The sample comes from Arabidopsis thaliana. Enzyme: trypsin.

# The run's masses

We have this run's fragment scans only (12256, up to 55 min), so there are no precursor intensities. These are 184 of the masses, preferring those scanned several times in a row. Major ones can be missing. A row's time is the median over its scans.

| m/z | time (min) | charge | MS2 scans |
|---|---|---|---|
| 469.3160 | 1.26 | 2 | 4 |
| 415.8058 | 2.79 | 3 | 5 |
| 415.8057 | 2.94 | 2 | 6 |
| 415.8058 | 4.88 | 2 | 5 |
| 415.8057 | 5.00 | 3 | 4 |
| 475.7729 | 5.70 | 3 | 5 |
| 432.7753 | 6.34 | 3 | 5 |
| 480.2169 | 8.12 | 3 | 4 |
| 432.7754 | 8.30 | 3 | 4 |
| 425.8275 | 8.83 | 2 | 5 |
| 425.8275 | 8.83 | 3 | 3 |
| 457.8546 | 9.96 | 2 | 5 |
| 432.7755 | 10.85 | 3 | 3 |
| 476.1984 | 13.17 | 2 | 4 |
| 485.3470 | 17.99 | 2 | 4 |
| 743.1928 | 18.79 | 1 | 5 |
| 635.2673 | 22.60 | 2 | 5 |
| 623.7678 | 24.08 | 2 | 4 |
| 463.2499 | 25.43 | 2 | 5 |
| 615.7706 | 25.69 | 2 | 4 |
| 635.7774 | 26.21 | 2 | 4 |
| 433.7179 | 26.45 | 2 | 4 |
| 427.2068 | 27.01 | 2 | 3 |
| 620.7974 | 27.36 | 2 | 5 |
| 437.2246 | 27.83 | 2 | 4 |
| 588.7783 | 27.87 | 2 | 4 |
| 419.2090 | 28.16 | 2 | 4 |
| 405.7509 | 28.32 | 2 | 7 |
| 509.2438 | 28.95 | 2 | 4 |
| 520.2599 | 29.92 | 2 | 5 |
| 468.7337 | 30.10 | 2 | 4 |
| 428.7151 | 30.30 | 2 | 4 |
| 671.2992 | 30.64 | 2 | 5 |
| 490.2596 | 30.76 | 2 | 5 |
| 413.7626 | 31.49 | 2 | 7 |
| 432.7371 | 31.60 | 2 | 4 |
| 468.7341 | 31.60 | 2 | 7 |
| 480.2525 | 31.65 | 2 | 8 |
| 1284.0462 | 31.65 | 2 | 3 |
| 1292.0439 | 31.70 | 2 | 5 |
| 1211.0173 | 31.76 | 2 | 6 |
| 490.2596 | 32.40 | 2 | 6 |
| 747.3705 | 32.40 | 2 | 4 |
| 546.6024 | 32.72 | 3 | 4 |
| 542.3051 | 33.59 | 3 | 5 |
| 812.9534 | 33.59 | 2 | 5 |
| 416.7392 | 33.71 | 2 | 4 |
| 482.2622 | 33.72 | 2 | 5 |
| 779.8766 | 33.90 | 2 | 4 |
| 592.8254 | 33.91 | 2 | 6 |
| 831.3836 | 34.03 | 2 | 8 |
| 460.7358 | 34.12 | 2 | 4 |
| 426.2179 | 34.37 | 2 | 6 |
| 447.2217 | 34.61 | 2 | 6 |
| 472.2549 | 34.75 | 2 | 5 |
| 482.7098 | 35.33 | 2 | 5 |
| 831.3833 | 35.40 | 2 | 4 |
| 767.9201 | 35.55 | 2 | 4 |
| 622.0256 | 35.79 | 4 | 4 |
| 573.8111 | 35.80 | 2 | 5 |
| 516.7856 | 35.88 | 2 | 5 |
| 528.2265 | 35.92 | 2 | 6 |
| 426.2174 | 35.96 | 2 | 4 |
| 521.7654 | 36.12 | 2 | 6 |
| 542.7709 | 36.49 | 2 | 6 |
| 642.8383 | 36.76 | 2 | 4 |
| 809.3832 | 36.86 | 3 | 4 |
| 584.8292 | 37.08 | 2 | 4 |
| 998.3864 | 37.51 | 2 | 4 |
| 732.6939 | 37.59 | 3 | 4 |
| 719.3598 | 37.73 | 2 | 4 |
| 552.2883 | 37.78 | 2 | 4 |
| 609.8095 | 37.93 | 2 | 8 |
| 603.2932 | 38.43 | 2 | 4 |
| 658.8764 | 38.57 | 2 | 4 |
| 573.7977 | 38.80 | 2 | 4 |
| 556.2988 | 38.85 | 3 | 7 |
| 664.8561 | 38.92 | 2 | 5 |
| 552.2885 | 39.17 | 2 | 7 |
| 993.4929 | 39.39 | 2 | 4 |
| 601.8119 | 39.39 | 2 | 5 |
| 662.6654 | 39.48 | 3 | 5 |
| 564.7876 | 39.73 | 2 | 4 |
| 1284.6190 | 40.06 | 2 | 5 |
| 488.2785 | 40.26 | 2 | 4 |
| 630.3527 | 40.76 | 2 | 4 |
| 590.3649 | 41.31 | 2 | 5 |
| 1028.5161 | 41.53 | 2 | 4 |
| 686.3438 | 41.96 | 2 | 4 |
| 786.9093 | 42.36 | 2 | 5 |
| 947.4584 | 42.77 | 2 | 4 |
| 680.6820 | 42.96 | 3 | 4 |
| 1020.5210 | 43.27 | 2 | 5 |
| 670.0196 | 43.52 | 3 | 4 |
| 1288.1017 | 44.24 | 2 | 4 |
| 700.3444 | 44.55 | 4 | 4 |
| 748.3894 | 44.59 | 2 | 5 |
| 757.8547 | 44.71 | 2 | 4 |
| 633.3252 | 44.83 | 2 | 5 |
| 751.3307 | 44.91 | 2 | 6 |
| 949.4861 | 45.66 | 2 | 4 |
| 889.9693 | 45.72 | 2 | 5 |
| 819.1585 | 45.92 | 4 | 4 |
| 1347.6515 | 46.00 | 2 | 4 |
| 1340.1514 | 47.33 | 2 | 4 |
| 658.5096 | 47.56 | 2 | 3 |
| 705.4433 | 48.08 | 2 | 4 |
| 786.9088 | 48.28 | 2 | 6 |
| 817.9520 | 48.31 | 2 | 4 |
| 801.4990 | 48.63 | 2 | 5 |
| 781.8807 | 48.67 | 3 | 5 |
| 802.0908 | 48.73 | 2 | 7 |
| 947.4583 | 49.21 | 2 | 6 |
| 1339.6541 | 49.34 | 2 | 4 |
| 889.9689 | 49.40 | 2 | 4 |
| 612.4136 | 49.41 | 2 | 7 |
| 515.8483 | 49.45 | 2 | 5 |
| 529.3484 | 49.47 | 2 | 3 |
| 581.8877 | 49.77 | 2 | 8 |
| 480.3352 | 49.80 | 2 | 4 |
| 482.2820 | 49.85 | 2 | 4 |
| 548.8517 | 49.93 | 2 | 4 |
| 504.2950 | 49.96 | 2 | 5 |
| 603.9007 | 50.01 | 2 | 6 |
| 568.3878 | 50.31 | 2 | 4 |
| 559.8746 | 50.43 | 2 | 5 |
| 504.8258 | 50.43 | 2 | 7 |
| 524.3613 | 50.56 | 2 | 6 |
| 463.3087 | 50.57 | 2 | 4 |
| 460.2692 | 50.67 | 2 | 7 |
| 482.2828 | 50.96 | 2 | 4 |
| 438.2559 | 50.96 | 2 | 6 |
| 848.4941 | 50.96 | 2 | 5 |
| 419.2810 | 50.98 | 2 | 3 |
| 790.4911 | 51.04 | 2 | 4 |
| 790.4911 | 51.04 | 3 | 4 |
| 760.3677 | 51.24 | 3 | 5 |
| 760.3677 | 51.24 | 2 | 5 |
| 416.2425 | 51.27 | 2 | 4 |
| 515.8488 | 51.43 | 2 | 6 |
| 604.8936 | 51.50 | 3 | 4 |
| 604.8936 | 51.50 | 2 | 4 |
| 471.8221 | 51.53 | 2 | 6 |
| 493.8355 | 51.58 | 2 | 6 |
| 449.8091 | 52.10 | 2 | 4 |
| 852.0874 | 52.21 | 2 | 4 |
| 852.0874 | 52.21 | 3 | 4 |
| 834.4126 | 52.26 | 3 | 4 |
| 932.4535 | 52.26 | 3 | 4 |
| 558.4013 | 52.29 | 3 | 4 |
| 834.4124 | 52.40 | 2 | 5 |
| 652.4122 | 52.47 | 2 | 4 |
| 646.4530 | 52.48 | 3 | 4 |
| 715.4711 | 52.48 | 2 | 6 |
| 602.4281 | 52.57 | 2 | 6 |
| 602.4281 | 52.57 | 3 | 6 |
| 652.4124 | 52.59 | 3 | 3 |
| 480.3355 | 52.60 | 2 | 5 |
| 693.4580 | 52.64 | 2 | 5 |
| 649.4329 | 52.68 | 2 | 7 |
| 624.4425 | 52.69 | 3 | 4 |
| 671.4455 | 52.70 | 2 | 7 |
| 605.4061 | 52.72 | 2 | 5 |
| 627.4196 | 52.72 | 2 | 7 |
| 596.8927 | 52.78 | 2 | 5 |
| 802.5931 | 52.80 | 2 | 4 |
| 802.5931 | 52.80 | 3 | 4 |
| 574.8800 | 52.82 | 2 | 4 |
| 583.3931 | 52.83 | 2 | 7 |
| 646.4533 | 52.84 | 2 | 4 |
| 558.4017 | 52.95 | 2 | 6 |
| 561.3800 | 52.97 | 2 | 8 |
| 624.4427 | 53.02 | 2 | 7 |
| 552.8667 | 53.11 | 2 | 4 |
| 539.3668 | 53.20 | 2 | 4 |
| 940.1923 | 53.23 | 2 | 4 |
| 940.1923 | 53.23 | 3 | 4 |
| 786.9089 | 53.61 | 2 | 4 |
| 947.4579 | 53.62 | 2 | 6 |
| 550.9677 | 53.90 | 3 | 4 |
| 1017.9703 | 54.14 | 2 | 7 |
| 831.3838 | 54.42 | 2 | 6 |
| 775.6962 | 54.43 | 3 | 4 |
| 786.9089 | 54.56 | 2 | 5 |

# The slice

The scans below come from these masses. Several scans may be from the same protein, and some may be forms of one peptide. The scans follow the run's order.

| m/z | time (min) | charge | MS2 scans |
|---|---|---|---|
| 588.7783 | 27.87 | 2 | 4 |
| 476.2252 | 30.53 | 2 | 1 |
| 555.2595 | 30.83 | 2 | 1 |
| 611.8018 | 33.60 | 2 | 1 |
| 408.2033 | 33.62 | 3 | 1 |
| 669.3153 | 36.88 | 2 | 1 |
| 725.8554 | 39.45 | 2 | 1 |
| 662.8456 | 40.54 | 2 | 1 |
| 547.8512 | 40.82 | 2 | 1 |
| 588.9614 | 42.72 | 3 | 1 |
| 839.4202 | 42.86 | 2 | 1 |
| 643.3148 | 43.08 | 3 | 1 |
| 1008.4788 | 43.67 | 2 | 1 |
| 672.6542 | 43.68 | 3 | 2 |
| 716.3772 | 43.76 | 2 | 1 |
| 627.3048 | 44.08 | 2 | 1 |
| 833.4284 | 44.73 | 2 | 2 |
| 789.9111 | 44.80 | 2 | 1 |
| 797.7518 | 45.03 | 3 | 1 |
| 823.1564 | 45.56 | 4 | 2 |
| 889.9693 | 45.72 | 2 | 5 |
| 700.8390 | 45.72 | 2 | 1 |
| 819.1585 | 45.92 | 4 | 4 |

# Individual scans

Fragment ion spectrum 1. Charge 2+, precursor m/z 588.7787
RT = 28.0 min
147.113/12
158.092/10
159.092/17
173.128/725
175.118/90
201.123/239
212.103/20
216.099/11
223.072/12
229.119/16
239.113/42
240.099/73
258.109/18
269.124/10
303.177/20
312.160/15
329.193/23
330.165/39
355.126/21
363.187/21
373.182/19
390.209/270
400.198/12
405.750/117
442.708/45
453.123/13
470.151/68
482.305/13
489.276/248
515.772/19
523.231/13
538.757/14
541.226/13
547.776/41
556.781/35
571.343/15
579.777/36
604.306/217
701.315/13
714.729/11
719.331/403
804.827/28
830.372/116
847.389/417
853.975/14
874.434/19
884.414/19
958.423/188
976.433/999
First choice: TVEQDDVSQR, 99%
Protein: Alpha,alpha-trehalose-phosphate synthase [UDP-forming] 5 (TPS5, O23617)
Fragment annotation: 158.092 is y1-NH3+ | 173.128 is a2+ | 175.118 is y1+ | 201.123 is b2+ | 216.099 is int(SQ) | 229.119 is int(VE) | 240.099 is int(EQ-H2O) | 258.109 is int(EQ) | 303.177 is y2+ | 330.165 is b3+ | 373.182 is y3-NH3+ | 390.209 is y3+ | 489.276 is y4+ | 579.777 is precursor-H2O++ | 604.306 is y5+ | 701.315 is y6-H2O+ | 719.331 is y6+ | 847.389 is y7+ | 958.423 is y8-H2O+ | 976.433 is y8+

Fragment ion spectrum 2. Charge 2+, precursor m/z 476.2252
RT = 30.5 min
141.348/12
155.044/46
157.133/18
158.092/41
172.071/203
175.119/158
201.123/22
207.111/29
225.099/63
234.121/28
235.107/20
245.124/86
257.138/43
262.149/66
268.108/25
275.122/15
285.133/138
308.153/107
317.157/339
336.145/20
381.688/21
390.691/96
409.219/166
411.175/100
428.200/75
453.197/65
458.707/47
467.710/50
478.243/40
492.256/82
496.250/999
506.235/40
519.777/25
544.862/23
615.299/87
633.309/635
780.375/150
First choice: GNFHSFSR, 99%
Protein: Alpha,alpha-trehalose-phosphate synthase [UDP-forming] 5 (TPS5, O23617)
Fragment annotation: 155.044 is b2-NH3+ | 158.092 is y1-NH3+ | 172.071 is b2+ | 175.119 is y1+ | 207.111 is int(SF-CO) | 225.099 is int(HS) | 235.107 is int(SF) | 245.124 is y2-NH3+ | 257.138 is int(FH-CO) | 262.149 is y2+ | 285.133 is int(FH) | 308.153 is y5-H2O++ | 317.157 is y5++ | 381.688 is y6-H2O++ | 390.691 is y6++ | 409.219 is y3+ | 467.710 is precursor-NH3++ | 478.243 is y4-H2O+ | 496.250 is y4+ | 615.299 is y5-H2O+ | 633.309 is y5+ | 780.375 is y6+

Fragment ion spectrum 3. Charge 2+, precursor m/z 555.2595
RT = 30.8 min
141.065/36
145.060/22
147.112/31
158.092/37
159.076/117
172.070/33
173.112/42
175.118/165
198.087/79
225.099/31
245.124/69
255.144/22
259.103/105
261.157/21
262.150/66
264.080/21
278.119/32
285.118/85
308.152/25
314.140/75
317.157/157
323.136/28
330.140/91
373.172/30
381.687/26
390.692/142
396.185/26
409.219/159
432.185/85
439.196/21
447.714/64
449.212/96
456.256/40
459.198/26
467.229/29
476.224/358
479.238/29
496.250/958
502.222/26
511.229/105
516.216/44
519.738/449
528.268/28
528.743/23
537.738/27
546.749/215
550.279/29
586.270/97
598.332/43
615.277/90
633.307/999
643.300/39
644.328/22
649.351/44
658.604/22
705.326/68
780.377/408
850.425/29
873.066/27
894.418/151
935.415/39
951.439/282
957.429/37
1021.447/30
Against scan 2, the neutral mass is about 158.07 Da heavier. Recurring here: that scan's y1+, y2+, y3+, y4+, y5+, y5++, y6+ and y6++. Moved by the same mass: scan 2's b2+ to 330.140 (b4+ here).
First choice: ASGNFHSFSR, 99%
Protein: Alpha,alpha-trehalose-phosphate synthase [UDP-forming] 5 (TPS5, O23617)
Fragment annotation: 141.065 is b2-H2O+ | 145.060 is int(SG) | 158.092 is y1-NH3+ | 159.076 is b2+ | 172.070 is int(GN) | 175.118 is y1+ | 198.087 is b3-H2O+ | 225.099 is int(HS) | 245.124 is y2-NH3+ | 259.103 is int(SGN) | 262.150 is y2+ | 308.152 is y5-H2O++ | 317.157 is y5++ | 330.140 is b4+ | 381.687 is y6-H2O++ | 390.692 is y6++ | 409.219 is y3+ | 439.196 is y7-NH3++ | 447.714 is y7++ | 459.198 is b5-H2O+ | 476.224 is y8++ | 496.250 is y4+ | 511.229 is y9-NH3++ | 519.738 is y9++ | 546.749 is precursor-NH3++ | 633.307 is y5+ | 780.377 is y6+ | 894.418 is y7+ | 951.439 is y8+ | 1021.447 is y9-NH3+

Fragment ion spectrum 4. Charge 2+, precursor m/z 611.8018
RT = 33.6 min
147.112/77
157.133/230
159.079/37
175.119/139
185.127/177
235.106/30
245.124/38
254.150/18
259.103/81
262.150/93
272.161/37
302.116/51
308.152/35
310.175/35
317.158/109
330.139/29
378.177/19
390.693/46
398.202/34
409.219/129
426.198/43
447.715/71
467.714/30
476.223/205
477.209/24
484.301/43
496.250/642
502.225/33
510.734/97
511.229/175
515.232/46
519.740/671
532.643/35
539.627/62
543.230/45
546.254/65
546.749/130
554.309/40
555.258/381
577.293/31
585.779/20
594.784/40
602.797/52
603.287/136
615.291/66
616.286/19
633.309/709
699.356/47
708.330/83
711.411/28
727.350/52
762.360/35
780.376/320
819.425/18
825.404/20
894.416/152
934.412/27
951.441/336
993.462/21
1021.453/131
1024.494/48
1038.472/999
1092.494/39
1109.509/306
Relative to scan 3, this peptide measures about 113.08 Da heavier. The peaks in common include scan 3's y5++, y6+, y6++, y7+, y7++, y8+, y8++ and y9++. Shifted by that mass: that scan's b2+ to 272.161 (b3+ here).
First choice: LASGNFHSFSR, 99%
Protein: Alpha,alpha-trehalose-phosphate synthase [UDP-forming] 5 (TPS5, O23617)
Fragment annotation: 157.133 is a2+ | 175.119 is y1+ | 185.127 is b2+ | 235.106 is int(SF) | 245.124 is y2-NH3+ | 254.150 is b3-H2O+ | 259.103 is int(SGN) | 262.150 is y2+ | 272.161 is b3+ | 308.152 is y5-H2O++ | 317.158 is y5++ | 330.139 is int(ASGN) | 390.693 is y6++ | 409.219 is y3+ | 426.198 is b5-NH3+ | 447.715 is y7++ | 467.714 is y8-NH3++ | 476.223 is y8++ | 496.250 is y4+ | 510.734 is y9-H2O++ | 511.229 is y9-NH3++ | 519.740 is y9++ | 546.254 is y10-H2O++ | 546.749 is y10-NH3++ | 555.258 is y10++ | 602.797 is precursor-H2O++ | 603.287 is precursor-NH3++ | 616.286 is y5-NH3+ | 633.309 is y5+ | 699.356 is a7+ | 727.350 is b7+ | 762.360 is y6-H2O+ | 780.376 is y6+ | 894.416 is y7+ | 934.412 is y8-NH3+ | 951.441 is y8+ | 1021.453 is y9-NH3+ | 1038.472 is y9+ | 1109.509 is y10+

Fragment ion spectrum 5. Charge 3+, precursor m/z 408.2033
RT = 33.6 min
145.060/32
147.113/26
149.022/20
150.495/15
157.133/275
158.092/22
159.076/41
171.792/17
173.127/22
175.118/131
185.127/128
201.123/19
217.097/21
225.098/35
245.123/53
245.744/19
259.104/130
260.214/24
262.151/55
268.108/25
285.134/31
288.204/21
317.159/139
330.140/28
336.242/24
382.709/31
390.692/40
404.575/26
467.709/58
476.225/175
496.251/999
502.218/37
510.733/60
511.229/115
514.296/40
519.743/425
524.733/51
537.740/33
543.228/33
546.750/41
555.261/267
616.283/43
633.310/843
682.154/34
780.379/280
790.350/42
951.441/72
Same neutral mass as scan 4, at another charge and at about the same time. Recurring here: scan 4's y5+, y5++, y6+, y6++, y8+, y8++, y9++ and y10++.
First choice: LASGNFHSFSR, 99%
Protein: Alpha,alpha-trehalose-phosphate synthase [UDP-forming] 5 (TPS5, O23617)
Fragment annotation: 145.060 is int(SG) | 157.133 is a2+ | 158.092 is y1-NH3+ | 159.076 is int(AS) | 175.118 is y1+ | 185.127 is b2+ | 225.098 is int(HS) | 245.123 is y2-NH3+ | 259.104 is int(SGN) | 262.151 is y2+ | 285.134 is int(FH) | 317.159 is y5++ | 330.140 is int(ASGN) | 390.692 is y6++ | 467.709 is y8-NH3++ | 476.225 is y8++ | 496.251 is y4+ | 510.733 is y9-H2O++ | 511.229 is y9-NH3++ | 519.743 is y9++ | 546.750 is y10-NH3++ | 555.261 is y10++ | 616.283 is y5-NH3+ | 633.310 is y5+ | 780.379 is y6+ | 951.441 is y8+

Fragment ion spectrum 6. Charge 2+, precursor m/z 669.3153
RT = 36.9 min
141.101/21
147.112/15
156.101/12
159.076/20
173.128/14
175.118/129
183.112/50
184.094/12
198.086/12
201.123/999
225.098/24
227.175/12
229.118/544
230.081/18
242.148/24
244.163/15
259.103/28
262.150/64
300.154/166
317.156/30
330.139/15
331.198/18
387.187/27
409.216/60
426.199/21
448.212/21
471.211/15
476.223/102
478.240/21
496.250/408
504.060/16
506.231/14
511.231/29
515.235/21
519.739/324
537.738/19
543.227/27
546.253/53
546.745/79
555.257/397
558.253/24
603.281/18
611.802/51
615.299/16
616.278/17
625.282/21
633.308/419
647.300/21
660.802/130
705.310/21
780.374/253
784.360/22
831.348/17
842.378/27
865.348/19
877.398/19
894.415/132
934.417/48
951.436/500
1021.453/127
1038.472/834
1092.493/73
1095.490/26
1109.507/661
Compared with scan 4, this peptide measures about 115.03 Da heavier. The peaks in common include scan 4's y6+, y7+, y8+, y8++, y9+, y9++, y10+ and y10++. Moved by the same mass: scan 4's b2+ to 300.154 (b3+ here), b3+ to 387.187 (b4+ here), b7+ to 842.378 (b8+ here).
First choice: DLASGNFHSFSR, 99%
Protein: Alpha,alpha-trehalose-phosphate synthase [UDP-forming] 5 (TPS5, O23617)
Fragment annotation: 159.076 is int(AS) | 175.118 is y1+ | 201.123 is a2+ | 225.098 is int(HS) | 229.118 is b2+ | 259.103 is int(SGN) | 262.150 is y2+ | 300.154 is b3+ | 330.139 is int(ASGN) | 387.187 is b4+ | 409.216 is y3+ | 426.199 is b5-H2O+ | 476.223 is y8++ | 478.240 is y4-H2O+ | 496.250 is y4+ | 511.231 is y9-NH3++ | 519.739 is y9++ | 546.253 is y10-H2O++ | 546.745 is y10-NH3++ | 555.257 is y10++ | 558.253 is b6+ | 603.281 is y11-NH3++ | 611.802 is y11++ | 615.299 is y5-H2O+ | 616.278 is y5-NH3+ | 633.308 is y5+ | 660.802 is precursor-NH3++ | 705.310 is b7+ | 780.374 is y6+ | 842.378 is b8+ | 877.398 is y7-NH3+ | 894.415 is y7+ | 934.417 is y8-NH3+ | 951.436 is y8+ | 1021.453 is y9-NH3+ | 1038.472 is y9+ | 1109.507 is y10+

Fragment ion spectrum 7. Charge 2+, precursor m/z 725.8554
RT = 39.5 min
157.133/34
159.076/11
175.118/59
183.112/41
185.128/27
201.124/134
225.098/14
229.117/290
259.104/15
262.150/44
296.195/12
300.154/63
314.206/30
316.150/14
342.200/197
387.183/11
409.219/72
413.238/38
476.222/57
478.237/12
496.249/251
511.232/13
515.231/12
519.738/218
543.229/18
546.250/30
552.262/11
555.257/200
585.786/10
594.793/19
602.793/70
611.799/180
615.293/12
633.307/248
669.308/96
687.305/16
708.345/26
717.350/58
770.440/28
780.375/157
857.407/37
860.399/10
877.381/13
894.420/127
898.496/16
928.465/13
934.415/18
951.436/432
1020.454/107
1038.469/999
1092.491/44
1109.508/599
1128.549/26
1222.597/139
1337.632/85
Against scan 6, this peptide measures about 113.08 Da heavier. Recurring here: that scan's y7+, y8+, y8++, y9+, y9++, y10+, y10++ and y11++. Shifted by that mass: scan 6's b2+ to 342.200 (b3+ here), b3+ to 413.238 (b4+ here).
First choice: LDLASGNFHSFSR, 99%
Protein: Alpha,alpha-trehalose-phosphate synthase [UDP-forming] 5 (TPS5, O23617)
Fragment annotation: 157.133 is int(LA-CO) | 159.076 is int(AS) | 175.118 is y1+ | 185.128 is int(LA) | 201.124 is a2+ | 225.098 is int(HS) | 229.117 is b2+ | 259.104 is int(SGN) | 262.150 is y2+ | 300.154 is int(DLA) | 314.206 is a3+ | 342.200 is b3+ | 387.183 is int(DLAS) | 409.219 is y3+ | 413.238 is b4+ | 476.222 is y8++ | 478.237 is b9++ | 496.249 is y4+ | 511.232 is y9-NH3++ | 519.738 is y9++ | 546.250 is y10-H2O++ | 555.257 is y10++ | 602.793 is y11-H2O++ | 611.799 is y11++ | 615.293 is y5-H2O+ | 633.307 is y5+ | 669.308 is y12++ | 780.375 is y6+ | 894.420 is y7+ | 934.415 is y8-NH3+ | 951.436 is y8+ | 1020.454 is y9-H2O+ | 1038.469 is y9+ | 1092.491 is y10-NH3+ | 1109.508 is y10+ | 1222.597 is y11+

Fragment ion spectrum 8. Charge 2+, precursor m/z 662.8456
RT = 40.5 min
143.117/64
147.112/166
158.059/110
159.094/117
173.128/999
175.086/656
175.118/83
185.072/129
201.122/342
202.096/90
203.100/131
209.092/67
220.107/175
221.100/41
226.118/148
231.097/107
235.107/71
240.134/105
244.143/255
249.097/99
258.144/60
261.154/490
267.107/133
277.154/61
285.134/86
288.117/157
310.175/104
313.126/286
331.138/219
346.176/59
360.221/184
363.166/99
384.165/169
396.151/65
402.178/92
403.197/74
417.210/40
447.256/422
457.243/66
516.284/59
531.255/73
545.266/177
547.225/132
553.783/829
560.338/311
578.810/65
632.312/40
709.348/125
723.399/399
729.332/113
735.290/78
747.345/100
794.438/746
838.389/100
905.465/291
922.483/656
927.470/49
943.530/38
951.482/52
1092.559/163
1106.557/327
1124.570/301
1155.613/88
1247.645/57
First choice: SLW(+15.99)QAYLSVNK, 90%
Protein: Alpha,alpha-trehalose-phosphate synthase [UDP-forming] 5 (TPS5, O23617)
Fragment annotation: 147.112 is y1+ | 159.094 is immonium W | 173.128 is a2+ | 201.122 is b2+ | 235.107 is int(AY) | 261.154 is y2+ | 277.154 is int(YL) | 331.138 is int(W(+15.99)Q) | 360.221 is y3+ | 363.166 is int(QAY) | 402.178 is int(W(+15.99)QA) | 403.197 is b3+ | 447.256 is y4+ | 531.255 is b4+ | 553.783 is y9-H2O++ | 560.338 is y5+ | 723.399 is y6+ | 747.345 is b6-H2O+ | 794.438 is y7+ | 905.465 is y8-NH3+ | 922.483 is y8+ | 1106.557 is y9-H2O+ | 1124.570 is y9+

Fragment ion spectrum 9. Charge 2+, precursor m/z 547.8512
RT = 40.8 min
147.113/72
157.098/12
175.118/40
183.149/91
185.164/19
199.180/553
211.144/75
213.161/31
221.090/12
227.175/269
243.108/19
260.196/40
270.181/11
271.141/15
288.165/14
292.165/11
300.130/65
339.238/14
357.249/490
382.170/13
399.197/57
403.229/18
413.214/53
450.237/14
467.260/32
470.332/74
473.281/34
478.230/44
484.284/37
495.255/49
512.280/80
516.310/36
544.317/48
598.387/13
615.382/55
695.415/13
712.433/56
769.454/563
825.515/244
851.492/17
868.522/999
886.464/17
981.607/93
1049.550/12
First choice: IIVGNQLPIK, 99%
Protein: Alpha,alpha-trehalose-phosphate synthase [UDP-forming] 5 (TPS5, O23617)
Fragment annotation: 147.113 is y1+ | 157.098 is int(VG) | 183.149 is int(LP-CO) | 185.164 is int(IV-CO) | 199.180 is a2+ | 211.144 is int(LP) | 213.161 is int(IV) | 227.175 is b2+ | 243.108 is int(NQ) | 260.196 is y2+ | 270.181 is int(IVG) | 271.141 is int(VGN) | 300.130 is int(GNQ) | 339.238 is y3-H2O+ | 357.249 is y3+ | 399.197 is int(VGNQ) | 413.214 is int(GNQL) | 470.332 is y4+ | 598.387 is y5+ | 712.433 is y6+ | 769.454 is y7+ | 851.492 is y8-NH3+ | 868.522 is y8+ | 981.607 is y9+

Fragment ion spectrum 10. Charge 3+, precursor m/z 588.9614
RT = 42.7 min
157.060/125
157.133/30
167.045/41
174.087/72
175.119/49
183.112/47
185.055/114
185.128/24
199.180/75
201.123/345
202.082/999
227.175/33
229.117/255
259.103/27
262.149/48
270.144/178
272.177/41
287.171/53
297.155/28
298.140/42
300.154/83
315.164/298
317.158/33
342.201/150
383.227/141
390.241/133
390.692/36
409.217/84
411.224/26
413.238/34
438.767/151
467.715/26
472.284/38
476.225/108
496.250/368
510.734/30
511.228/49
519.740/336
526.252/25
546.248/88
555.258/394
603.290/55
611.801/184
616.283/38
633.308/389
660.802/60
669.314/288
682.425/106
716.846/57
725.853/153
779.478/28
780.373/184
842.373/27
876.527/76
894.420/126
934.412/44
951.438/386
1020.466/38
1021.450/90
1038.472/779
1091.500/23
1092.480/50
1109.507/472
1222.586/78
Against scan 7, this peptide measures about 314.17 Da heavier. Recurring here: that scan's y8++, y9+, y9++, y10+, y10++, y11+, y11++ and y12++.
First choice: SNLLDLASGNFHSFSR, 99%
Protein: Alpha,alpha-trehalose-phosphate synthase [UDP-forming] 5 (TPS5, O23617)
Fragment annotation: 157.133 is int(LA-CO) | 174.087 is a2+ | 175.119 is y1+ | 185.055 is b2-NH3+ | 185.128 is int(LA) | 199.180 is int(LL-CO) | 201.123 is int(LD-CO) | 202.082 is b2+ | 227.175 is int(LL) | 229.117 is int(LD) | 259.103 is int(SGN) | 262.149 is y2+ | 287.171 is a3+ | 297.155 is b3-H2O+ | 298.140 is b3-NH3+ | 300.154 is int(DLA) | 315.164 is b3+ | 317.158 is y5++ | 342.201 is int(LLD) | 390.692 is y6++ | 409.217 is y3+ | 411.224 is b4-NH3+ | 413.238 is int(LDLA) | 467.715 is y8-NH3++ | 476.225 is y8++ | 496.250 is y4+ | 510.734 is y9-H2O++ | 511.228 is y9-NH3++ | 519.740 is y9++ | 526.252 is b5-NH3+ | 546.248 is y10-H2O++ | 555.258 is y10++ | 603.290 is y11-NH3++ | 611.801 is y11++ | 616.283 is y5-NH3+ | 633.308 is y5+ | 660.802 is y12-NH3++ | 669.314 is y12++ | 716.846 is y13-H2O++ | 725.853 is y13++ | 780.373 is y6+ | 894.420 is y7+ | 934.412 is y8-NH3+ | 951.438 is y8+ | 1020.466 is y9-H2O+ | 1021.450 is y9-NH3+ | 1038.472 is y9+ | 1091.500 is y10-H2O+ | 1092.480 is y10-NH3+ | 1109.507 is y10+ | 1222.586 is y11+

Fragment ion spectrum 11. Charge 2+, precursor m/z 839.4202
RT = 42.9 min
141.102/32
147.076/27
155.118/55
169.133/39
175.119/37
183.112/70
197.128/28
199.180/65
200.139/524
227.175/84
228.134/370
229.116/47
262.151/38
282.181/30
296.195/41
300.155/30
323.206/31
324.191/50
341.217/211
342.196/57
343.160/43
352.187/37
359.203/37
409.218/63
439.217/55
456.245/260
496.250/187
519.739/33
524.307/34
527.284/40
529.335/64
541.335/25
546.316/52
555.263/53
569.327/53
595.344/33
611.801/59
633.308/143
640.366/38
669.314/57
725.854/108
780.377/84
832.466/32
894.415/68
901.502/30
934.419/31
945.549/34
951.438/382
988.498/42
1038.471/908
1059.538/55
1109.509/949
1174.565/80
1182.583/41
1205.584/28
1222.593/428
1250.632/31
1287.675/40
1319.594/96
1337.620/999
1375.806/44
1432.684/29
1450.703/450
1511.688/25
Against scan 10, this peptide measures about 87.04 Da lighter. Recurring here: scan 10's y9+, y9++, y10+, y10++, y11+, y11++, y12++ and y13++. Shifted by that mass: scan 10's b3+ to 228.134 (b2+ here).
First choice: NLLDLASGNFHSFSR, 99%
Protein: Alpha,alpha-trehalose-phosphate synthase [UDP-forming] 5 (TPS5, O23617)
Fragment annotation: 175.119 is y1+ | 199.180 is int(LL-CO) | 200.139 is a2+ | 227.175 is int(LL) | 228.134 is b2+ | 229.116 is int(LD) | 262.151 is y2+ | 300.155 is int(DLA) | 323.206 is b3-H2O+ | 324.191 is b3-NH3+ | 341.217 is b3+ | 409.218 is y3+ | 439.217 is b4-NH3+ | 456.245 is b4+ | 496.250 is y4+ | 519.739 is y9++ | 541.335 is a5+ | 555.263 is y10++ | 569.327 is b5+ | 611.801 is y11++ | 633.308 is y5+ | 640.366 is b6+ | 669.314 is y12++ | 725.854 is y13++ | 780.377 is y6+ | 894.415 is y7+ | 934.419 is y8-NH3+ | 951.438 is y8+ | 1038.471 is y9+ | 1109.509 is y10+ | 1182.583 is b11+ | 1222.593 is y11+ | 1337.620 is y12+ | 1432.684 is y13-H2O+ | 1450.703 is y13+

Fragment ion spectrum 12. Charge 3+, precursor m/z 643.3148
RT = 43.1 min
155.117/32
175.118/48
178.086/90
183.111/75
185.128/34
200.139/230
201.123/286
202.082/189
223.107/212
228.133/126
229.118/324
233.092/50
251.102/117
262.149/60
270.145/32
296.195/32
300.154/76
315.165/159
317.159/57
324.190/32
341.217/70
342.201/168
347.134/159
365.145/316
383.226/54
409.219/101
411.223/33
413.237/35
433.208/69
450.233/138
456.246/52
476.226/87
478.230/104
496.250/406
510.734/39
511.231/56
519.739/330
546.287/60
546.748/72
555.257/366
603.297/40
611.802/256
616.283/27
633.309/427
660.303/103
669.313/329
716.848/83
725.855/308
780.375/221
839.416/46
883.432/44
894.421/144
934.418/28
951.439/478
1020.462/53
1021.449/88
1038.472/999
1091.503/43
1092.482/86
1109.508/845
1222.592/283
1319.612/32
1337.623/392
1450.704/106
Relative to scan 10, this peptide measures about 163.06 Da heavier. Shared peaks include scan 10's y9+, y9++, y10+, y10++, y11+, y11++, y12++ and y13++. Moved by the same mass: that scan's b2+ to 365.145 (b3+ here), b3+ to 478.230 (b4+ here).
First choice: YSNLLDLASGNFHSFSR, 99%
Protein: Alpha,alpha-trehalose-phosphate synthase [UDP-forming] 5 (TPS5, O23617)
Fragment annotation: 175.118 is y1+ | 185.128 is int(LA) | 200.139 is int(NL-CO) | 201.123 is int(LD-CO) | 202.082 is int(SN) | 223.107 is a2+ | 228.133 is int(NL) | 229.118 is int(LD) | 233.092 is b2-H2O+ | 251.102 is b2+ | 262.149 is y2+ | 300.154 is int(DLA) | 315.165 is int(SNL) | 317.159 is y5++ | 341.217 is int(NLL) | 342.201 is int(LLD) | 347.134 is b3-H2O+ | 365.145 is b3+ | 409.219 is y3+ | 413.237 is int(LDLA) | 450.233 is a4+ | 456.246 is int(NLLD) | 476.226 is y8++ | 478.230 is b4+ | 496.250 is y4+ | 510.734 is y9-H2O++ | 511.231 is y9-NH3++ | 519.739 is y9++ | 546.748 is y10-NH3++ | 555.257 is y10++ | 611.802 is y11++ | 616.283 is y5-NH3+ | 633.309 is y5+ | 660.303 is y12-H2O++ | 669.313 is y12++ | 716.848 is b13++ | 725.855 is y13++ | 780.375 is y6+ | 839.416 is y15++ | 894.421 is y7+ | 934.418 is y8-NH3+ | 951.439 is y8+ | 1020.462 is y9-H2O+ | 1021.449 is y9-NH3+ | 1038.472 is y9+ | 1091.503 is y10-H2O+ | 1092.482 is y10-NH3+ | 1109.508 is y10+ | 1222.592 is y11+ | 1319.612 is y12-H2O+ | 1337.623 is y12+ | 1450.704 is y13+

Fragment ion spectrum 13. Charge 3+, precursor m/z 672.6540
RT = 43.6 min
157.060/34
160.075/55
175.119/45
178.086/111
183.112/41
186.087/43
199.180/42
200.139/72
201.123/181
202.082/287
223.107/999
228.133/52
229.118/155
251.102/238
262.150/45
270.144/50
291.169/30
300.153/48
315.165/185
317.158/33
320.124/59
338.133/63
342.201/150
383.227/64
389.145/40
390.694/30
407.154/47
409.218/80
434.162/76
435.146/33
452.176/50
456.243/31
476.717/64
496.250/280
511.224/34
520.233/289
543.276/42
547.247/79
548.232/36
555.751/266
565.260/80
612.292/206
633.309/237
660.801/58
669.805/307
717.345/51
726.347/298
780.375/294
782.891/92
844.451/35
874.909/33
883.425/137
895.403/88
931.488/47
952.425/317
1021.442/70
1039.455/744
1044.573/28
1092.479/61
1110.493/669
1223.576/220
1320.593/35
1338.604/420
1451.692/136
Relative to scan 12, the neutral mass is about 88.02 Da heavier. The peaks in common include scan 12's y1+, y2+, y3+, y4+, y5+, y5++ and y6+. Moved by the same mass, divided by the ion's charge: scan 12's y8+ to 1039.455 (y9+ here), y8++ to 520.233 (y9++ here), y15++ to 883.425 (y16++ here).
First choice: SYSNLLDLASGN(+0.98)FHSFSR, 99%
Protein: Alpha,alpha-trehalose-phosphate synthase [UDP-forming] 5 (TPS5, O23617)
Fragment annotation: 175.119 is y1+ | 200.139 is int(NL-CO) | 201.123 is int(LD-CO) | 202.082 is int(SN) | 223.107 is a2+ | 228.133 is int(NL) | 229.118 is int(LD) | 251.102 is b2+ | 262.150 is y2+ | 300.153 is int(DLA) | 315.165 is int(SNL) | 317.158 is y5++ | 320.124 is b3-H2O+ | 338.133 is b3+ | 342.201 is int(LLD) | 390.694 is y6++ | 407.154 is int(SGN(+0.98)F) | 409.218 is y3+ | 434.162 is b4-H2O+ | 435.146 is b4-NH3+ | 452.176 is b4+ | 456.243 is int(NLLD) | 476.717 is y8++ | 496.250 is y4+ | 511.224 is y9-H2O++ | 520.233 is y9++ | 547.247 is b5-H2O+ | 548.232 is b5-NH3+ | 555.751 is y10++ | 565.260 is b5+ | 612.292 is y11++ | 633.309 is y5+ | 660.801 is y12-H2O++ | 669.805 is y12++ | 717.345 is y13-H2O++ | 726.347 is y13++ | 780.375 is y6+ | 782.891 is y14++ | 874.909 is y16-NH3++ | 883.425 is y16++ | 895.403 is y7+ | 952.425 is y8+ | 1021.442 is y9-H2O+ | 1039.455 is y9+ | 1092.479 is y10-H2O+ | 1110.493 is y10+ | 1223.576 is y11+ | 1320.593 is y12-H2O+ | 1338.604 is y12+ | 1451.692 is y13+

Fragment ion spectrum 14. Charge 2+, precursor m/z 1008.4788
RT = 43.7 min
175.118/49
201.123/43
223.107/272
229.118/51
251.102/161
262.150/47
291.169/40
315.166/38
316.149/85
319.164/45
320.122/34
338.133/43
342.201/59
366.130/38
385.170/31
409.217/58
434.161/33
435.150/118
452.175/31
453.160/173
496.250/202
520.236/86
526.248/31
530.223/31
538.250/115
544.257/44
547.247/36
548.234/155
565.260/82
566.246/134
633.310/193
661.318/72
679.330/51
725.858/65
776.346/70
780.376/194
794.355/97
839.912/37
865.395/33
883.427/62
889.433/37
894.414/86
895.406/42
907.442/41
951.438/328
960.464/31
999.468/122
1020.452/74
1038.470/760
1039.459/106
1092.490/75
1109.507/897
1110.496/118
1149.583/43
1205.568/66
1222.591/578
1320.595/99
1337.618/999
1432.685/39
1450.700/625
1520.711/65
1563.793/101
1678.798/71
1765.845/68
The same neutral mass as scan 13, at another charge and at about the same time. A modification may sit on another residue here, which would move the fragments between the two sites. Shared peaks include that scan's b3+, y1+, y2+, y3+, y4+, y5+, y6+ and y16++.
First choice: SYSN(+0.98)LLDLASGNFHSFSR, 99%
Protein: Alpha,alpha-trehalose-phosphate synthase [UDP-forming] 5 (TPS5, O23617)
Fragment annotation: 175.118 is y1+ | 201.123 is int(N(+0.98)L-CO) | 223.107 is a2+ | 229.118 is int(N(+0.98)L) | 251.102 is b2+ | 262.150 is y2+ | 316.149 is int(SN(+0.98)L) | 320.122 is b3-H2O+ | 338.133 is b3+ | 342.201 is int(N(+0.98)LL) | 366.130 is int(YSN(+0.98)) | 409.217 is y3+ | 435.150 is b4-H2O+ | 453.160 is b4+ | 496.250 is y4+ | 538.250 is a5+ | 548.234 is b5-H2O+ | 566.246 is b5+ | 633.310 is y5+ | 661.318 is b6-H2O+ | 679.330 is b6+ | 725.858 is y13++ | 776.346 is b7-H2O+ | 780.376 is y6+ | 794.355 is b7+ | 839.912 is y15++ | 883.427 is y16++ | 889.433 is b8-H2O+ | 894.414 is y7+ | 907.442 is b8+ | 951.438 is y8+ | 960.464 is b9-H2O+ | 999.468 is precursor-H2O++ | 1020.452 is y9-H2O+ | 1038.470 is y9+ | 1092.490 is y10-NH3+ | 1109.507 is y10+ | 1205.568 is y11-NH3+ | 1222.591 is y11+ | 1320.595 is y12-NH3+ | 1337.618 is y12+ | 1432.685 is y13-H2O+ | 1450.700 is y13+ | 1520.711 is b14+ | 1563.793 is y14+ | 1678.798 is y15+ | 1765.845 is y16+

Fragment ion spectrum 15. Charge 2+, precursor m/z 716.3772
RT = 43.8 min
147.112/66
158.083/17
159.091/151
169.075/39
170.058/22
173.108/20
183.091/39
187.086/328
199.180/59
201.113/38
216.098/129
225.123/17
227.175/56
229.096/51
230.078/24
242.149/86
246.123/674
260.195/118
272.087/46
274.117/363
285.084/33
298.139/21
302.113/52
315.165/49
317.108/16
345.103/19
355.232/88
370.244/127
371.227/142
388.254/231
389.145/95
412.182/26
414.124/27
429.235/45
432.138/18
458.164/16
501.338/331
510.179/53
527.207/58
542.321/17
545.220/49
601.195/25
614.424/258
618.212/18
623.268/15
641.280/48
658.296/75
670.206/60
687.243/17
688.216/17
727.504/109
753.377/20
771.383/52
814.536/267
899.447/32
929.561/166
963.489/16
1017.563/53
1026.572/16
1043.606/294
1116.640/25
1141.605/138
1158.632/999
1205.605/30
First choice: SWDNDSLLLQLK, 99%
Protein: Alpha,alpha-trehalose-phosphate synthase [UDP-forming] 5 (TPS5, O23617)
Fragment annotation: 147.112 is y1+ | 159.091 is immonium W | 199.180 is int(LL-CO) | 227.175 is int(LL) | 230.078 is int(DN) | 242.149 is int(LQ) | 246.123 is a2+ | 260.195 is y2+ | 274.117 is b2+ | 302.113 is int(WD) | 317.108 is int(NDS) | 345.103 is int(DND) | 355.232 is int(LLQ) | 370.244 is y3-H2O+ | 371.227 is y3-NH3+ | 388.254 is y3+ | 389.145 is b3+ | 429.235 is int(DSLL) | 432.138 is int(DNDS) | 501.338 is y4+ | 614.424 is y5+ | 618.212 is b5+ | 688.216 is b6-NH3+ | 727.504 is y6+ | 814.536 is y7+ | 929.561 is y8+ | 1026.572 is y9-NH3+ | 1043.606 is y9+ | 1141.605 is y10-NH3+ | 1158.632 is y10+

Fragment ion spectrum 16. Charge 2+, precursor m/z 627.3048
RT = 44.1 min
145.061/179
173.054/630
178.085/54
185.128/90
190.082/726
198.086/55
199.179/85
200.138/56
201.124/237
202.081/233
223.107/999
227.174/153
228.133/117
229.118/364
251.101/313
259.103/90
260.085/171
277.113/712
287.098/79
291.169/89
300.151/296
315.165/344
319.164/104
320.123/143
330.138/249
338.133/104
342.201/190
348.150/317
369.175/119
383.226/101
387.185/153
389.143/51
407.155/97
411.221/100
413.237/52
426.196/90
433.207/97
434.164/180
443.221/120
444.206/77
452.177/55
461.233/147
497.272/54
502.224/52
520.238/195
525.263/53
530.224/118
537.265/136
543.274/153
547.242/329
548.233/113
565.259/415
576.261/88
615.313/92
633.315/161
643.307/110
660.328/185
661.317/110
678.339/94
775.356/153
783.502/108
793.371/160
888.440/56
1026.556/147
Relative to scan 13, the neutral mass is about 762.35 Da lighter. Recurring here: that scan's b2+, b3+, b4+ and b5+. Shifted by that mass: that scan's y8+ to 190.082 (y2+ here), y9+ to 277.113 (y3+ here), y10+ to 348.150 (y4+ here), y11+ to 461.233 (y5+ here), y12+ to 576.261 (y6+ here).
First choice: SYSNLLDLASGN, 99%
Protein: Alpha,alpha-trehalose-phosphate synthase [UDP-forming] 5 (TPS5, O23617)
Fragment annotation: 145.061 is int(SG) | 173.054 is y2-NH3+ | 185.128 is int(LA) | 190.082 is y2+ | 199.179 is int(LL-CO) | 200.138 is int(NL-CO) | 201.124 is int(LD-CO) | 202.081 is int(SN) | 223.107 is a2+ | 227.174 is int(LL) | 228.133 is int(NL) | 229.118 is int(LD) | 251.101 is b2+ | 259.103 is y3-H2O+ | 260.085 is y3-NH3+ | 277.113 is y3+ | 315.165 is int(SNL) | 320.123 is b3-H2O+ | 330.138 is y4-H2O+ | 338.133 is b3+ | 342.201 is int(LLD) | 348.150 is y4+ | 387.185 is int(DLAS) | 413.237 is int(LDLA) | 434.164 is b4-H2O+ | 443.221 is y5-H2O+ | 444.206 is y5-NH3+ | 452.177 is b4+ | 461.233 is y5+ | 537.265 is a5+ | 548.233 is b5-NH3+ | 565.259 is b5+ | 576.261 is y6+ | 660.328 is b6-H2O+ | 661.317 is b6-NH3+ | 678.339 is b6+ | 775.356 is b7-H2O+ | 793.371 is b7+ | 888.440 is b8-H2O+

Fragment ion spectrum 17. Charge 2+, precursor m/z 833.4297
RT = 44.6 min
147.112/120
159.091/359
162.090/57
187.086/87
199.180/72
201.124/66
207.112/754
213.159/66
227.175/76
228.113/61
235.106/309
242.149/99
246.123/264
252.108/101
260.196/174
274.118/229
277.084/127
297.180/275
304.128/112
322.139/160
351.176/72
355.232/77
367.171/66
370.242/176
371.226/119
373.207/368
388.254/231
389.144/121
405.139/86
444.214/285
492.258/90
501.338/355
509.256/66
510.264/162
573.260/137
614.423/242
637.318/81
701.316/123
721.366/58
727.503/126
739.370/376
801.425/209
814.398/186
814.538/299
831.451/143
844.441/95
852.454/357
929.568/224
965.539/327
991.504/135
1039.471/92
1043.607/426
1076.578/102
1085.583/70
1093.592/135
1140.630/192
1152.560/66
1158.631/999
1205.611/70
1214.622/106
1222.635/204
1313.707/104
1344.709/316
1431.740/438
Against scan 15, this peptide measures about 234.11 Da heavier. Shared peaks include scan 15's y3+, y4+, y5+, y6+, y7+, y8+, y9+ and y10+.
First choice: SFSWDNDSLLLQLK, 99%
Protein: Alpha,alpha-trehalose-phosphate synthase [UDP-forming] 5 (TPS5, O23617)
Fragment annotation: 147.112 is y1+ | 159.091 is immonium W | 199.180 is int(LL-CO) | 201.124 is int(SL) | 207.112 is a2+ | 227.175 is int(LL) | 235.106 is b2+ | 242.149 is int(LQ) | 246.123 is int(SW-CO) | 260.196 is y2+ | 274.118 is int(SW) | 304.128 is b3-H2O+ | 322.139 is b3+ | 355.232 is int(LLQ) | 370.242 is y3-H2O+ | 371.226 is y3-NH3+ | 388.254 is y3+ | 389.144 is int(SWD) | 501.338 is y4+ | 614.423 is y5+ | 727.503 is y6+ | 814.538 is y7+ | 929.568 is y8+ | 1043.607 is y9+ | 1140.630 is y10-H2O+ | 1158.631 is y10+ | 1344.709 is y11+ | 1431.740 is y12+

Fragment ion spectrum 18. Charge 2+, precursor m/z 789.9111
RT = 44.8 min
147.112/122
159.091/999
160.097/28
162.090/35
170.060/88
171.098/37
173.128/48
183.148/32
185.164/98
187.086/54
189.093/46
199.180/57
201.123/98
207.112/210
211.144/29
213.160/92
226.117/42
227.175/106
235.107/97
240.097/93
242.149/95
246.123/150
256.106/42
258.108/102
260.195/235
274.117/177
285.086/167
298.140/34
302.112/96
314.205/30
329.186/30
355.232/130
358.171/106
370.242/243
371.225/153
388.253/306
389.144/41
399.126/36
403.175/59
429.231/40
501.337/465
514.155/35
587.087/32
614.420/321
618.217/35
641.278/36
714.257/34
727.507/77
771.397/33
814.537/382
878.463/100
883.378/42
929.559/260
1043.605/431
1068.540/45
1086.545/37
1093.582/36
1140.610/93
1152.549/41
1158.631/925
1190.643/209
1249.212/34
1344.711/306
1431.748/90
Relative to scan 17, the neutral mass is about 87.04 Da lighter. Shared peaks include scan 17's y5+, y6+, y7+, y8+, y9+, y10+, y11+ and y12+. Moved by the same mass: that scan's b3+ to 235.107 (b2+ here).
First choice: FSWDNDSLLLQLK, 99%
Protein: Alpha,alpha-trehalose-phosphate synthase [UDP-forming] 5 (TPS5, O23617)
Fragment annotation: 147.112 is y1+ | 159.091 is immonium W | 173.128 is int(SL-CO) | 199.180 is int(LL-CO) | 201.123 is int(SL) | 207.112 is a2+ | 227.175 is int(LL) | 235.107 is b2+ | 242.149 is int(LQ) | 246.123 is int(SW-CO) | 256.106 is int(SW-H2O) | 260.195 is y2+ | 274.117 is int(SW) | 302.112 is int(WD) | 314.205 is int(SLL) | 355.232 is int(LLQ) | 370.242 is y3-H2O+ | 371.225 is y3-NH3+ | 388.253 is y3+ | 389.144 is int(SWD) | 403.175 is b3-H2O+ | 429.231 is int(DSLL) | 501.337 is y4+ | 614.420 is y5+ | 727.507 is y6+ | 814.537 is y7+ | 929.559 is y8+ | 1043.605 is y9+ | 1158.631 is y10+ | 1344.711 is y11+ | 1431.748 is y12+

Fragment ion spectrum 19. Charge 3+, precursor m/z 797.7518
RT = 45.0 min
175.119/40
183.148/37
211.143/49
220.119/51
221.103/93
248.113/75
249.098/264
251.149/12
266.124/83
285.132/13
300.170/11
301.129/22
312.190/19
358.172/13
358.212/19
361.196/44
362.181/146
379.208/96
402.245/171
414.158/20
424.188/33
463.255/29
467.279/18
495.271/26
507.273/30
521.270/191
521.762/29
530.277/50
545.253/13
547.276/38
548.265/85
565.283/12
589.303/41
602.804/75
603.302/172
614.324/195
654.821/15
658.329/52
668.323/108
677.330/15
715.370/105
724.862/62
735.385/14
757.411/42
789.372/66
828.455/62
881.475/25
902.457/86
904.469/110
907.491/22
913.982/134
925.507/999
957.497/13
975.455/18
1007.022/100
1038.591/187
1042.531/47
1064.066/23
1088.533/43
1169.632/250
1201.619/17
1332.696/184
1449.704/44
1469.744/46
First choice: QHLWPLFHYMLPLTPDLGGR, 99%
Protein: Alpha,alpha-trehalose-phosphate synthase [UDP-forming] 5 (TPS5, O23617)
Fragment annotation: 175.119 is y1+ | 183.148 is int(PL-CO) | 211.143 is int(PL) | 248.113 is b2-H2O+ | 249.098 is b2-NH3+ | 251.149 is int(HL) | 266.124 is b2+ | 285.132 is int(FH) | 300.170 is int(LW) | 301.129 is int(HY) | 312.190 is int(PLT) | 358.212 is int(PLF) | 361.196 is b3-H2O+ | 362.181 is b3-NH3+ | 379.208 is b3+ | 402.245 is y4+ | 463.255 is y9++ | 495.271 is int(PLFH) | 521.270 is b8-H2O++ | 521.762 is b8-NH3++ | 530.277 is b8++ | 545.253 is int(HYML) | 547.276 is b4-H2O+ | 548.265 is b4-NH3+ | 565.283 is b4+ | 602.804 is b9-H2O++ | 603.302 is b9-NH3++ | 614.324 is y6+ | 658.329 is int(PLFHY) | 668.323 is b10-H2O++ | 677.330 is b10++ | 715.370 is y7+ | 724.862 is b11-H2O++ | 735.385 is y13++ | 757.411 is b6-H2O+ | 789.372 is int(PLFHYM) | 828.455 is y8+ | 907.491 is y9-H2O+ | 913.982 is y16++ | 925.507 is y9+ | 1007.022 is y17++ | 1038.591 is y10+ | 1042.531 is b8-NH3+ | 1169.632 is y11+ | 1332.696 is y12+ | 1449.704 is b11-NH3+ | 1469.744 is y13+

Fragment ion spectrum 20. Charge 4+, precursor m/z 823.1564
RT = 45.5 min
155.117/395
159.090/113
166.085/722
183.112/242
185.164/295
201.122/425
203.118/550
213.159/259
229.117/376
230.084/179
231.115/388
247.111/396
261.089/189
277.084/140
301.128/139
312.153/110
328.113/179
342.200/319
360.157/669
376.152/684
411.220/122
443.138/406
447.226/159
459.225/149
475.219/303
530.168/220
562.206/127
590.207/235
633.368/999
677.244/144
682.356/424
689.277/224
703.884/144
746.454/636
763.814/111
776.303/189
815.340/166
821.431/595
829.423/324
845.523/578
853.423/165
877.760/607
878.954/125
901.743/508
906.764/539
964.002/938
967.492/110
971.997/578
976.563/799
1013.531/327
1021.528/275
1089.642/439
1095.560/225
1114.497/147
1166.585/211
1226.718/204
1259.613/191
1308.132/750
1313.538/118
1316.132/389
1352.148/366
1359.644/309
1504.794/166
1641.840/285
First choice: VM(+15.99)EVISPDDDFVWVHDYHLMVLPTFLR, 99%
Protein: Alpha,alpha-trehalose-phosphate synthase [UDP-forming] 5 (TPS5, O23617)
Fragment annotation: 159.090 is immonium W | 183.112 is b2-CH4SO+ | 247.111 is b2+ | 312.153 is b3-CH4SO+ | 328.113 is int(PDD) | 342.200 is int(EVI) | 376.152 is b3+ | 411.220 is b4-CH4SO+ | 443.138 is int(PDDD) | 447.226 is a4+ | 475.219 is b4+ | 590.207 is int(PDDDF) | 633.368 is y5+ | 689.277 is int(PDDDFV) | 746.454 is y6+ | 821.431 is y13++ | 845.523 is y7+ | 964.002 is y15++ | 976.563 is y8+ | 1013.531 is y16++ | 1089.642 is y9+ | 1226.718 is y10+ | 1259.613 is y20++ | 1308.132 is y21++ | 1504.794 is y12+ | 1641.840 is y13+

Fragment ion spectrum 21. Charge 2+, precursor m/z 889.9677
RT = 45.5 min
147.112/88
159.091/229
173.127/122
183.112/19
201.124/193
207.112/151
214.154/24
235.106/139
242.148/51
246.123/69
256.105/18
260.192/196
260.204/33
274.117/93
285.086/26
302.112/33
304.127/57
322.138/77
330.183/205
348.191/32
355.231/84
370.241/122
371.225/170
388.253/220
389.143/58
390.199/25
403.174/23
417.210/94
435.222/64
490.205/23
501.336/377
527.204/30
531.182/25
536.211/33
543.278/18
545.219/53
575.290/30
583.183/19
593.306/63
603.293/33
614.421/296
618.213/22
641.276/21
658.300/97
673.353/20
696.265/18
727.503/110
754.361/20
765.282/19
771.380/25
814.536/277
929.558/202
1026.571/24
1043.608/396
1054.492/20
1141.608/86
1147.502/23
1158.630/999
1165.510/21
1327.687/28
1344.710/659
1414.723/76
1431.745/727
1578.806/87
Relative to scan 17, the neutral mass is about 113.08 Da heavier. The peaks in common include scan 17's y5+, y6+, y7+, y8+, y9+, y10+, y11+ and y12+. Moved by the same mass: scan 17's b2+ to 348.191 (b3+ here), b3+ to 435.222 (b4+ here).
First choice: LSFSWDNDSLLLQLK, 99%
Protein: Alpha,alpha-trehalose-phosphate synthase [UDP-forming] 5 (TPS5, O23617)
Fragment annotation: 147.112 is y1+ | 159.091 is immonium W | 173.127 is a2+ | 183.112 is b2-H2O+ | 201.124 is b2+ | 207.112 is int(SF-CO) | 214.154 is int(LQ-CO) | 235.106 is int(SF) | 242.148 is int(LQ) | 246.123 is int(SW-CO) | 256.105 is int(SW-H2O) | 260.192 is y2+ | 274.117 is int(SW) | 302.112 is int(WD) | 304.127 is int(SFS-H2O) | 322.138 is int(SFS) | 330.183 is b3-H2O+ | 348.191 is b3+ | 355.231 is int(LLQ) | 370.241 is y3-H2O+ | 371.225 is y3-NH3+ | 388.253 is y3+ | 389.143 is int(SWD) | 417.210 is b4-H2O+ | 435.222 is b4+ | 501.336 is y4+ | 531.182 is int(WDND) | 536.211 is int(FSWD) | 603.293 is b5-H2O+ | 614.421 is y5+ | 727.503 is y6+ | 814.536 is y7+ | 929.558 is y8+ | 1026.571 is y9-NH3+ | 1043.608 is y9+ | 1141.608 is y10-NH3+ | 1147.502 is b10-H2O+ | 1158.630 is y10+ | 1165.510 is b10+ | 1327.687 is y11-NH3+ | 1344.710 is y11+ | 1414.723 is y12-NH3+ | 1431.745 is y12+ | 1578.806 is y13+

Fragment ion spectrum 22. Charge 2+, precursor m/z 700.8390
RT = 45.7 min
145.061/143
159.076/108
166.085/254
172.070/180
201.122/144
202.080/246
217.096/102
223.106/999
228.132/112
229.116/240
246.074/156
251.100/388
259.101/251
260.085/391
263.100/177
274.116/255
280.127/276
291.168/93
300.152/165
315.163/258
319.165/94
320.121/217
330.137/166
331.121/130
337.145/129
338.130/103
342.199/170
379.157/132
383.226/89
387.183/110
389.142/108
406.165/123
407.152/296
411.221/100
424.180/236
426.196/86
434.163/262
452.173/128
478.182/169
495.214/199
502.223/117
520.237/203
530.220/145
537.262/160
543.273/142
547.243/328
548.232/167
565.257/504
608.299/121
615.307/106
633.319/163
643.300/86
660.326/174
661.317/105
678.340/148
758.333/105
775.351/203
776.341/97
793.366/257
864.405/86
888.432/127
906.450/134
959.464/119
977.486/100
Compared with scan 16, this peptide measures about 147.07 Da heavier. Shared peaks include that scan's b2+, b3+, b4+, b5+, b6+ and b7+. Shifted by that mass: scan 16's y2+ to 337.145 (y3+ here), y3+ to 424.180 (y4+ here), y4+ to 495.214 (y5+ here), y5+ to 608.299 (y6+ here).
First choice: SYSNLLDLASGNF, 99%
Protein: Alpha,alpha-trehalose-phosphate synthase [UDP-forming] 5 (TPS5, O23617)
Fragment annotation: 145.061 is int(SG) | 159.076 is int(AS) | 166.085 is y1+ | 172.070 is int(GN) | 201.122 is int(LD-CO) | 202.080 is int(SN) | 223.106 is a2+ | 228.132 is int(NL) | 229.116 is int(LD) | 251.100 is b2+ | 259.101 is int(SGN) | 263.100 is y2-NH3+ | 280.127 is y2+ | 300.152 is int(DLA) | 315.163 is int(SNL) | 320.121 is b3-H2O+ | 330.137 is int(ASGN) | 337.145 is y3+ | 338.130 is b3+ | 342.199 is int(LLD) | 387.183 is int(DLAS) | 406.165 is y4-H2O+ | 407.152 is y4-NH3+ | 424.180 is y4+ | 434.163 is b4-H2O+ | 452.173 is b4+ | 495.214 is y5+ | 537.262 is a5+ | 547.243 is b5-H2O+ | 548.232 is b5-NH3+ | 565.257 is b5+ | 608.299 is y6+ | 660.326 is b6-H2O+ | 661.317 is b6-NH3+ | 678.340 is b6+ | 775.351 is b7-H2O+ | 776.341 is b7-NH3+ | 793.366 is b7+ | 888.432 is b8-H2O+ | 906.450 is b8+ | 977.486 is b9+

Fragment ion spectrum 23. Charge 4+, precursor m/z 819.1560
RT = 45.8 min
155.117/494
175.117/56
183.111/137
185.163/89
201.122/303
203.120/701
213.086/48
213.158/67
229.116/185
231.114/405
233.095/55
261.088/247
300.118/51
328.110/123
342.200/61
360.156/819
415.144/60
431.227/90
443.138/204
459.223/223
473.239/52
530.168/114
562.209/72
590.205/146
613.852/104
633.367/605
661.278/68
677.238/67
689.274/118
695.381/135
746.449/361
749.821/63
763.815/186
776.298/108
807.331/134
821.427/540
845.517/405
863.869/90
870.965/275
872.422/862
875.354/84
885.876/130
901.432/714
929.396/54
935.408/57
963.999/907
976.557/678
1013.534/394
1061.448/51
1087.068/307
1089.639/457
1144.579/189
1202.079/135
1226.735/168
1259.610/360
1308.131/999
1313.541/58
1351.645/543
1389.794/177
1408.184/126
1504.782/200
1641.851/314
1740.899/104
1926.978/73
Relative to scan 20, this peptide measures about 16.00 Da lighter. Recurring here: that scan's y9+, y12+, y13+, y13++, y15++, y16++, y20++ and y21++. Moved by the same mass: that scan's b2+ to 231.114, b3+ to 360.156, b4+ to 459.223.
First choice: VMEVISPDDDFVWVHDYHLMVLPTFLR, 99%
Protein: Alpha,alpha-trehalose-phosphate synthase [UDP-forming] 5 (TPS5, O23617)
Fragment annotation: 175.117 is y1+ | 183.111 is int(IS-H2O) | 185.163 is int(VI-CO) | 201.122 is int(IS) | 203.120 is a2+ | 213.086 is int(PD) | 213.158 is int(VI) | 229.116 is int(EV) | 231.114 is b2+ | 233.095 is int(ME-CO) | 261.088 is int(ME) | 300.118 is int(SPD) | 328.110 is int(PDD) | 342.200 is int(EVI) | 360.156 is b3+ | 415.144 is int(SPDD) | 431.227 is a4+ | 443.138 is int(PDDD) | 459.223 is b4+ | 473.239 is int(MEVI) | 590.205 is int(PDDDF) | 613.852 is y10++ | 633.367 is y5+ | 689.274 is int(PDDDFV) | 695.381 is y11++ | 746.449 is y6+ | 821.427 is y13++ | 845.517 is y7+ | 870.965 is y14++ | 872.422 is y21+++ | 901.432 is y22+++ | 963.999 is y15++ | 976.557 is y8+ | 1013.534 is y16++ | 1087.068 is y17++ | 1089.639 is y9+ | 1144.579 is y18++ | 1259.610 is y20++ | 1308.131 is y21++ | 1351.645 is y22++ | 1408.184 is y23++ | 1504.782 is y12+ | 1641.851 is y13+ | 1740.899 is y14+ | 1926.978 is y15+

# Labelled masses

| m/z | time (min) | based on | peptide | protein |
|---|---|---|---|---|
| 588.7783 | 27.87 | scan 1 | TVEQDDVSQR | TPS5 |
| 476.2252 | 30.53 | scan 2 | GNFHSFSR | TPS5 |
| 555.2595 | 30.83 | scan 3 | ASGNFHSFSR | TPS5 |
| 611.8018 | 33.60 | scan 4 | LASGNFHSFSR | TPS5 |
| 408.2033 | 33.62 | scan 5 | LASGNFHSFSR | TPS5 |
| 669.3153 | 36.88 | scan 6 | DLASGNFHSFSR | TPS5 |
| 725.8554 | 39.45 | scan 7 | LDLASGNFHSFSR | TPS5 |
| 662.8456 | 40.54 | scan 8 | SLW(+15.99)QAYLSVNK | TPS5 |
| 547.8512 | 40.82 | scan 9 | IIVGNQLPIK | TPS5 |
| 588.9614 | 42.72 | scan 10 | SNLLDLASGNFHSFSR | TPS5 |
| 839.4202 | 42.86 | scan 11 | NLLDLASGNFHSFSR | TPS5 |
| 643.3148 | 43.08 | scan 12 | YSNLLDLASGNFHSFSR | TPS5 |
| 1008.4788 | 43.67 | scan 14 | SYSN(+0.98)LLDLASGNFHSFSR | TPS5 |
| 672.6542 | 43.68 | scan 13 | SYSNLLDLASGN(+0.98)FHSFSR | TPS5 |
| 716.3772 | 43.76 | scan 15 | SWDNDSLLLQLK | TPS5 |
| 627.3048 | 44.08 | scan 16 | SYSNLLDLASGN | TPS5 |
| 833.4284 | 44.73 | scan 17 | SFSWDNDSLLLQLK | TPS5 |
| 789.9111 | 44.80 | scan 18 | FSWDNDSLLLQLK | TPS5 |
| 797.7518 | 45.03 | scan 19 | QHLWPLFHYMLPLTPDLGGR | TPS5 |
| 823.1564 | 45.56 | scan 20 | VM(+15.99)EVISPDDDFVWVHDYHLMVLPTFLR | TPS5 |
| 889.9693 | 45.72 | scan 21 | LSFSWDNDSLLLQLK | TPS5 |
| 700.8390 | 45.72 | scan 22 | SYSNLLDLASGNF | TPS5 |
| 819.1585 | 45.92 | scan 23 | VMEVISPDDDFVWVHDYHLMVLPTFLR | TPS5 |

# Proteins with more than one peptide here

- Scans 1, 2, 3, 4, 5, 6, 7, 8, 9, 10, 11, 12, 13, 14, 15, 16, 17, 18, 19, 20, 21, 22 and 23: 20 peptides of Alpha,alpha-trehalose-phosphate synthase [UDP-forming] 5 (TPS5, O23617). These scans cover residues 5-22, 63-72, 81-95, 116-125, 152-171, 175-185 and 191-217 of its 862 residues.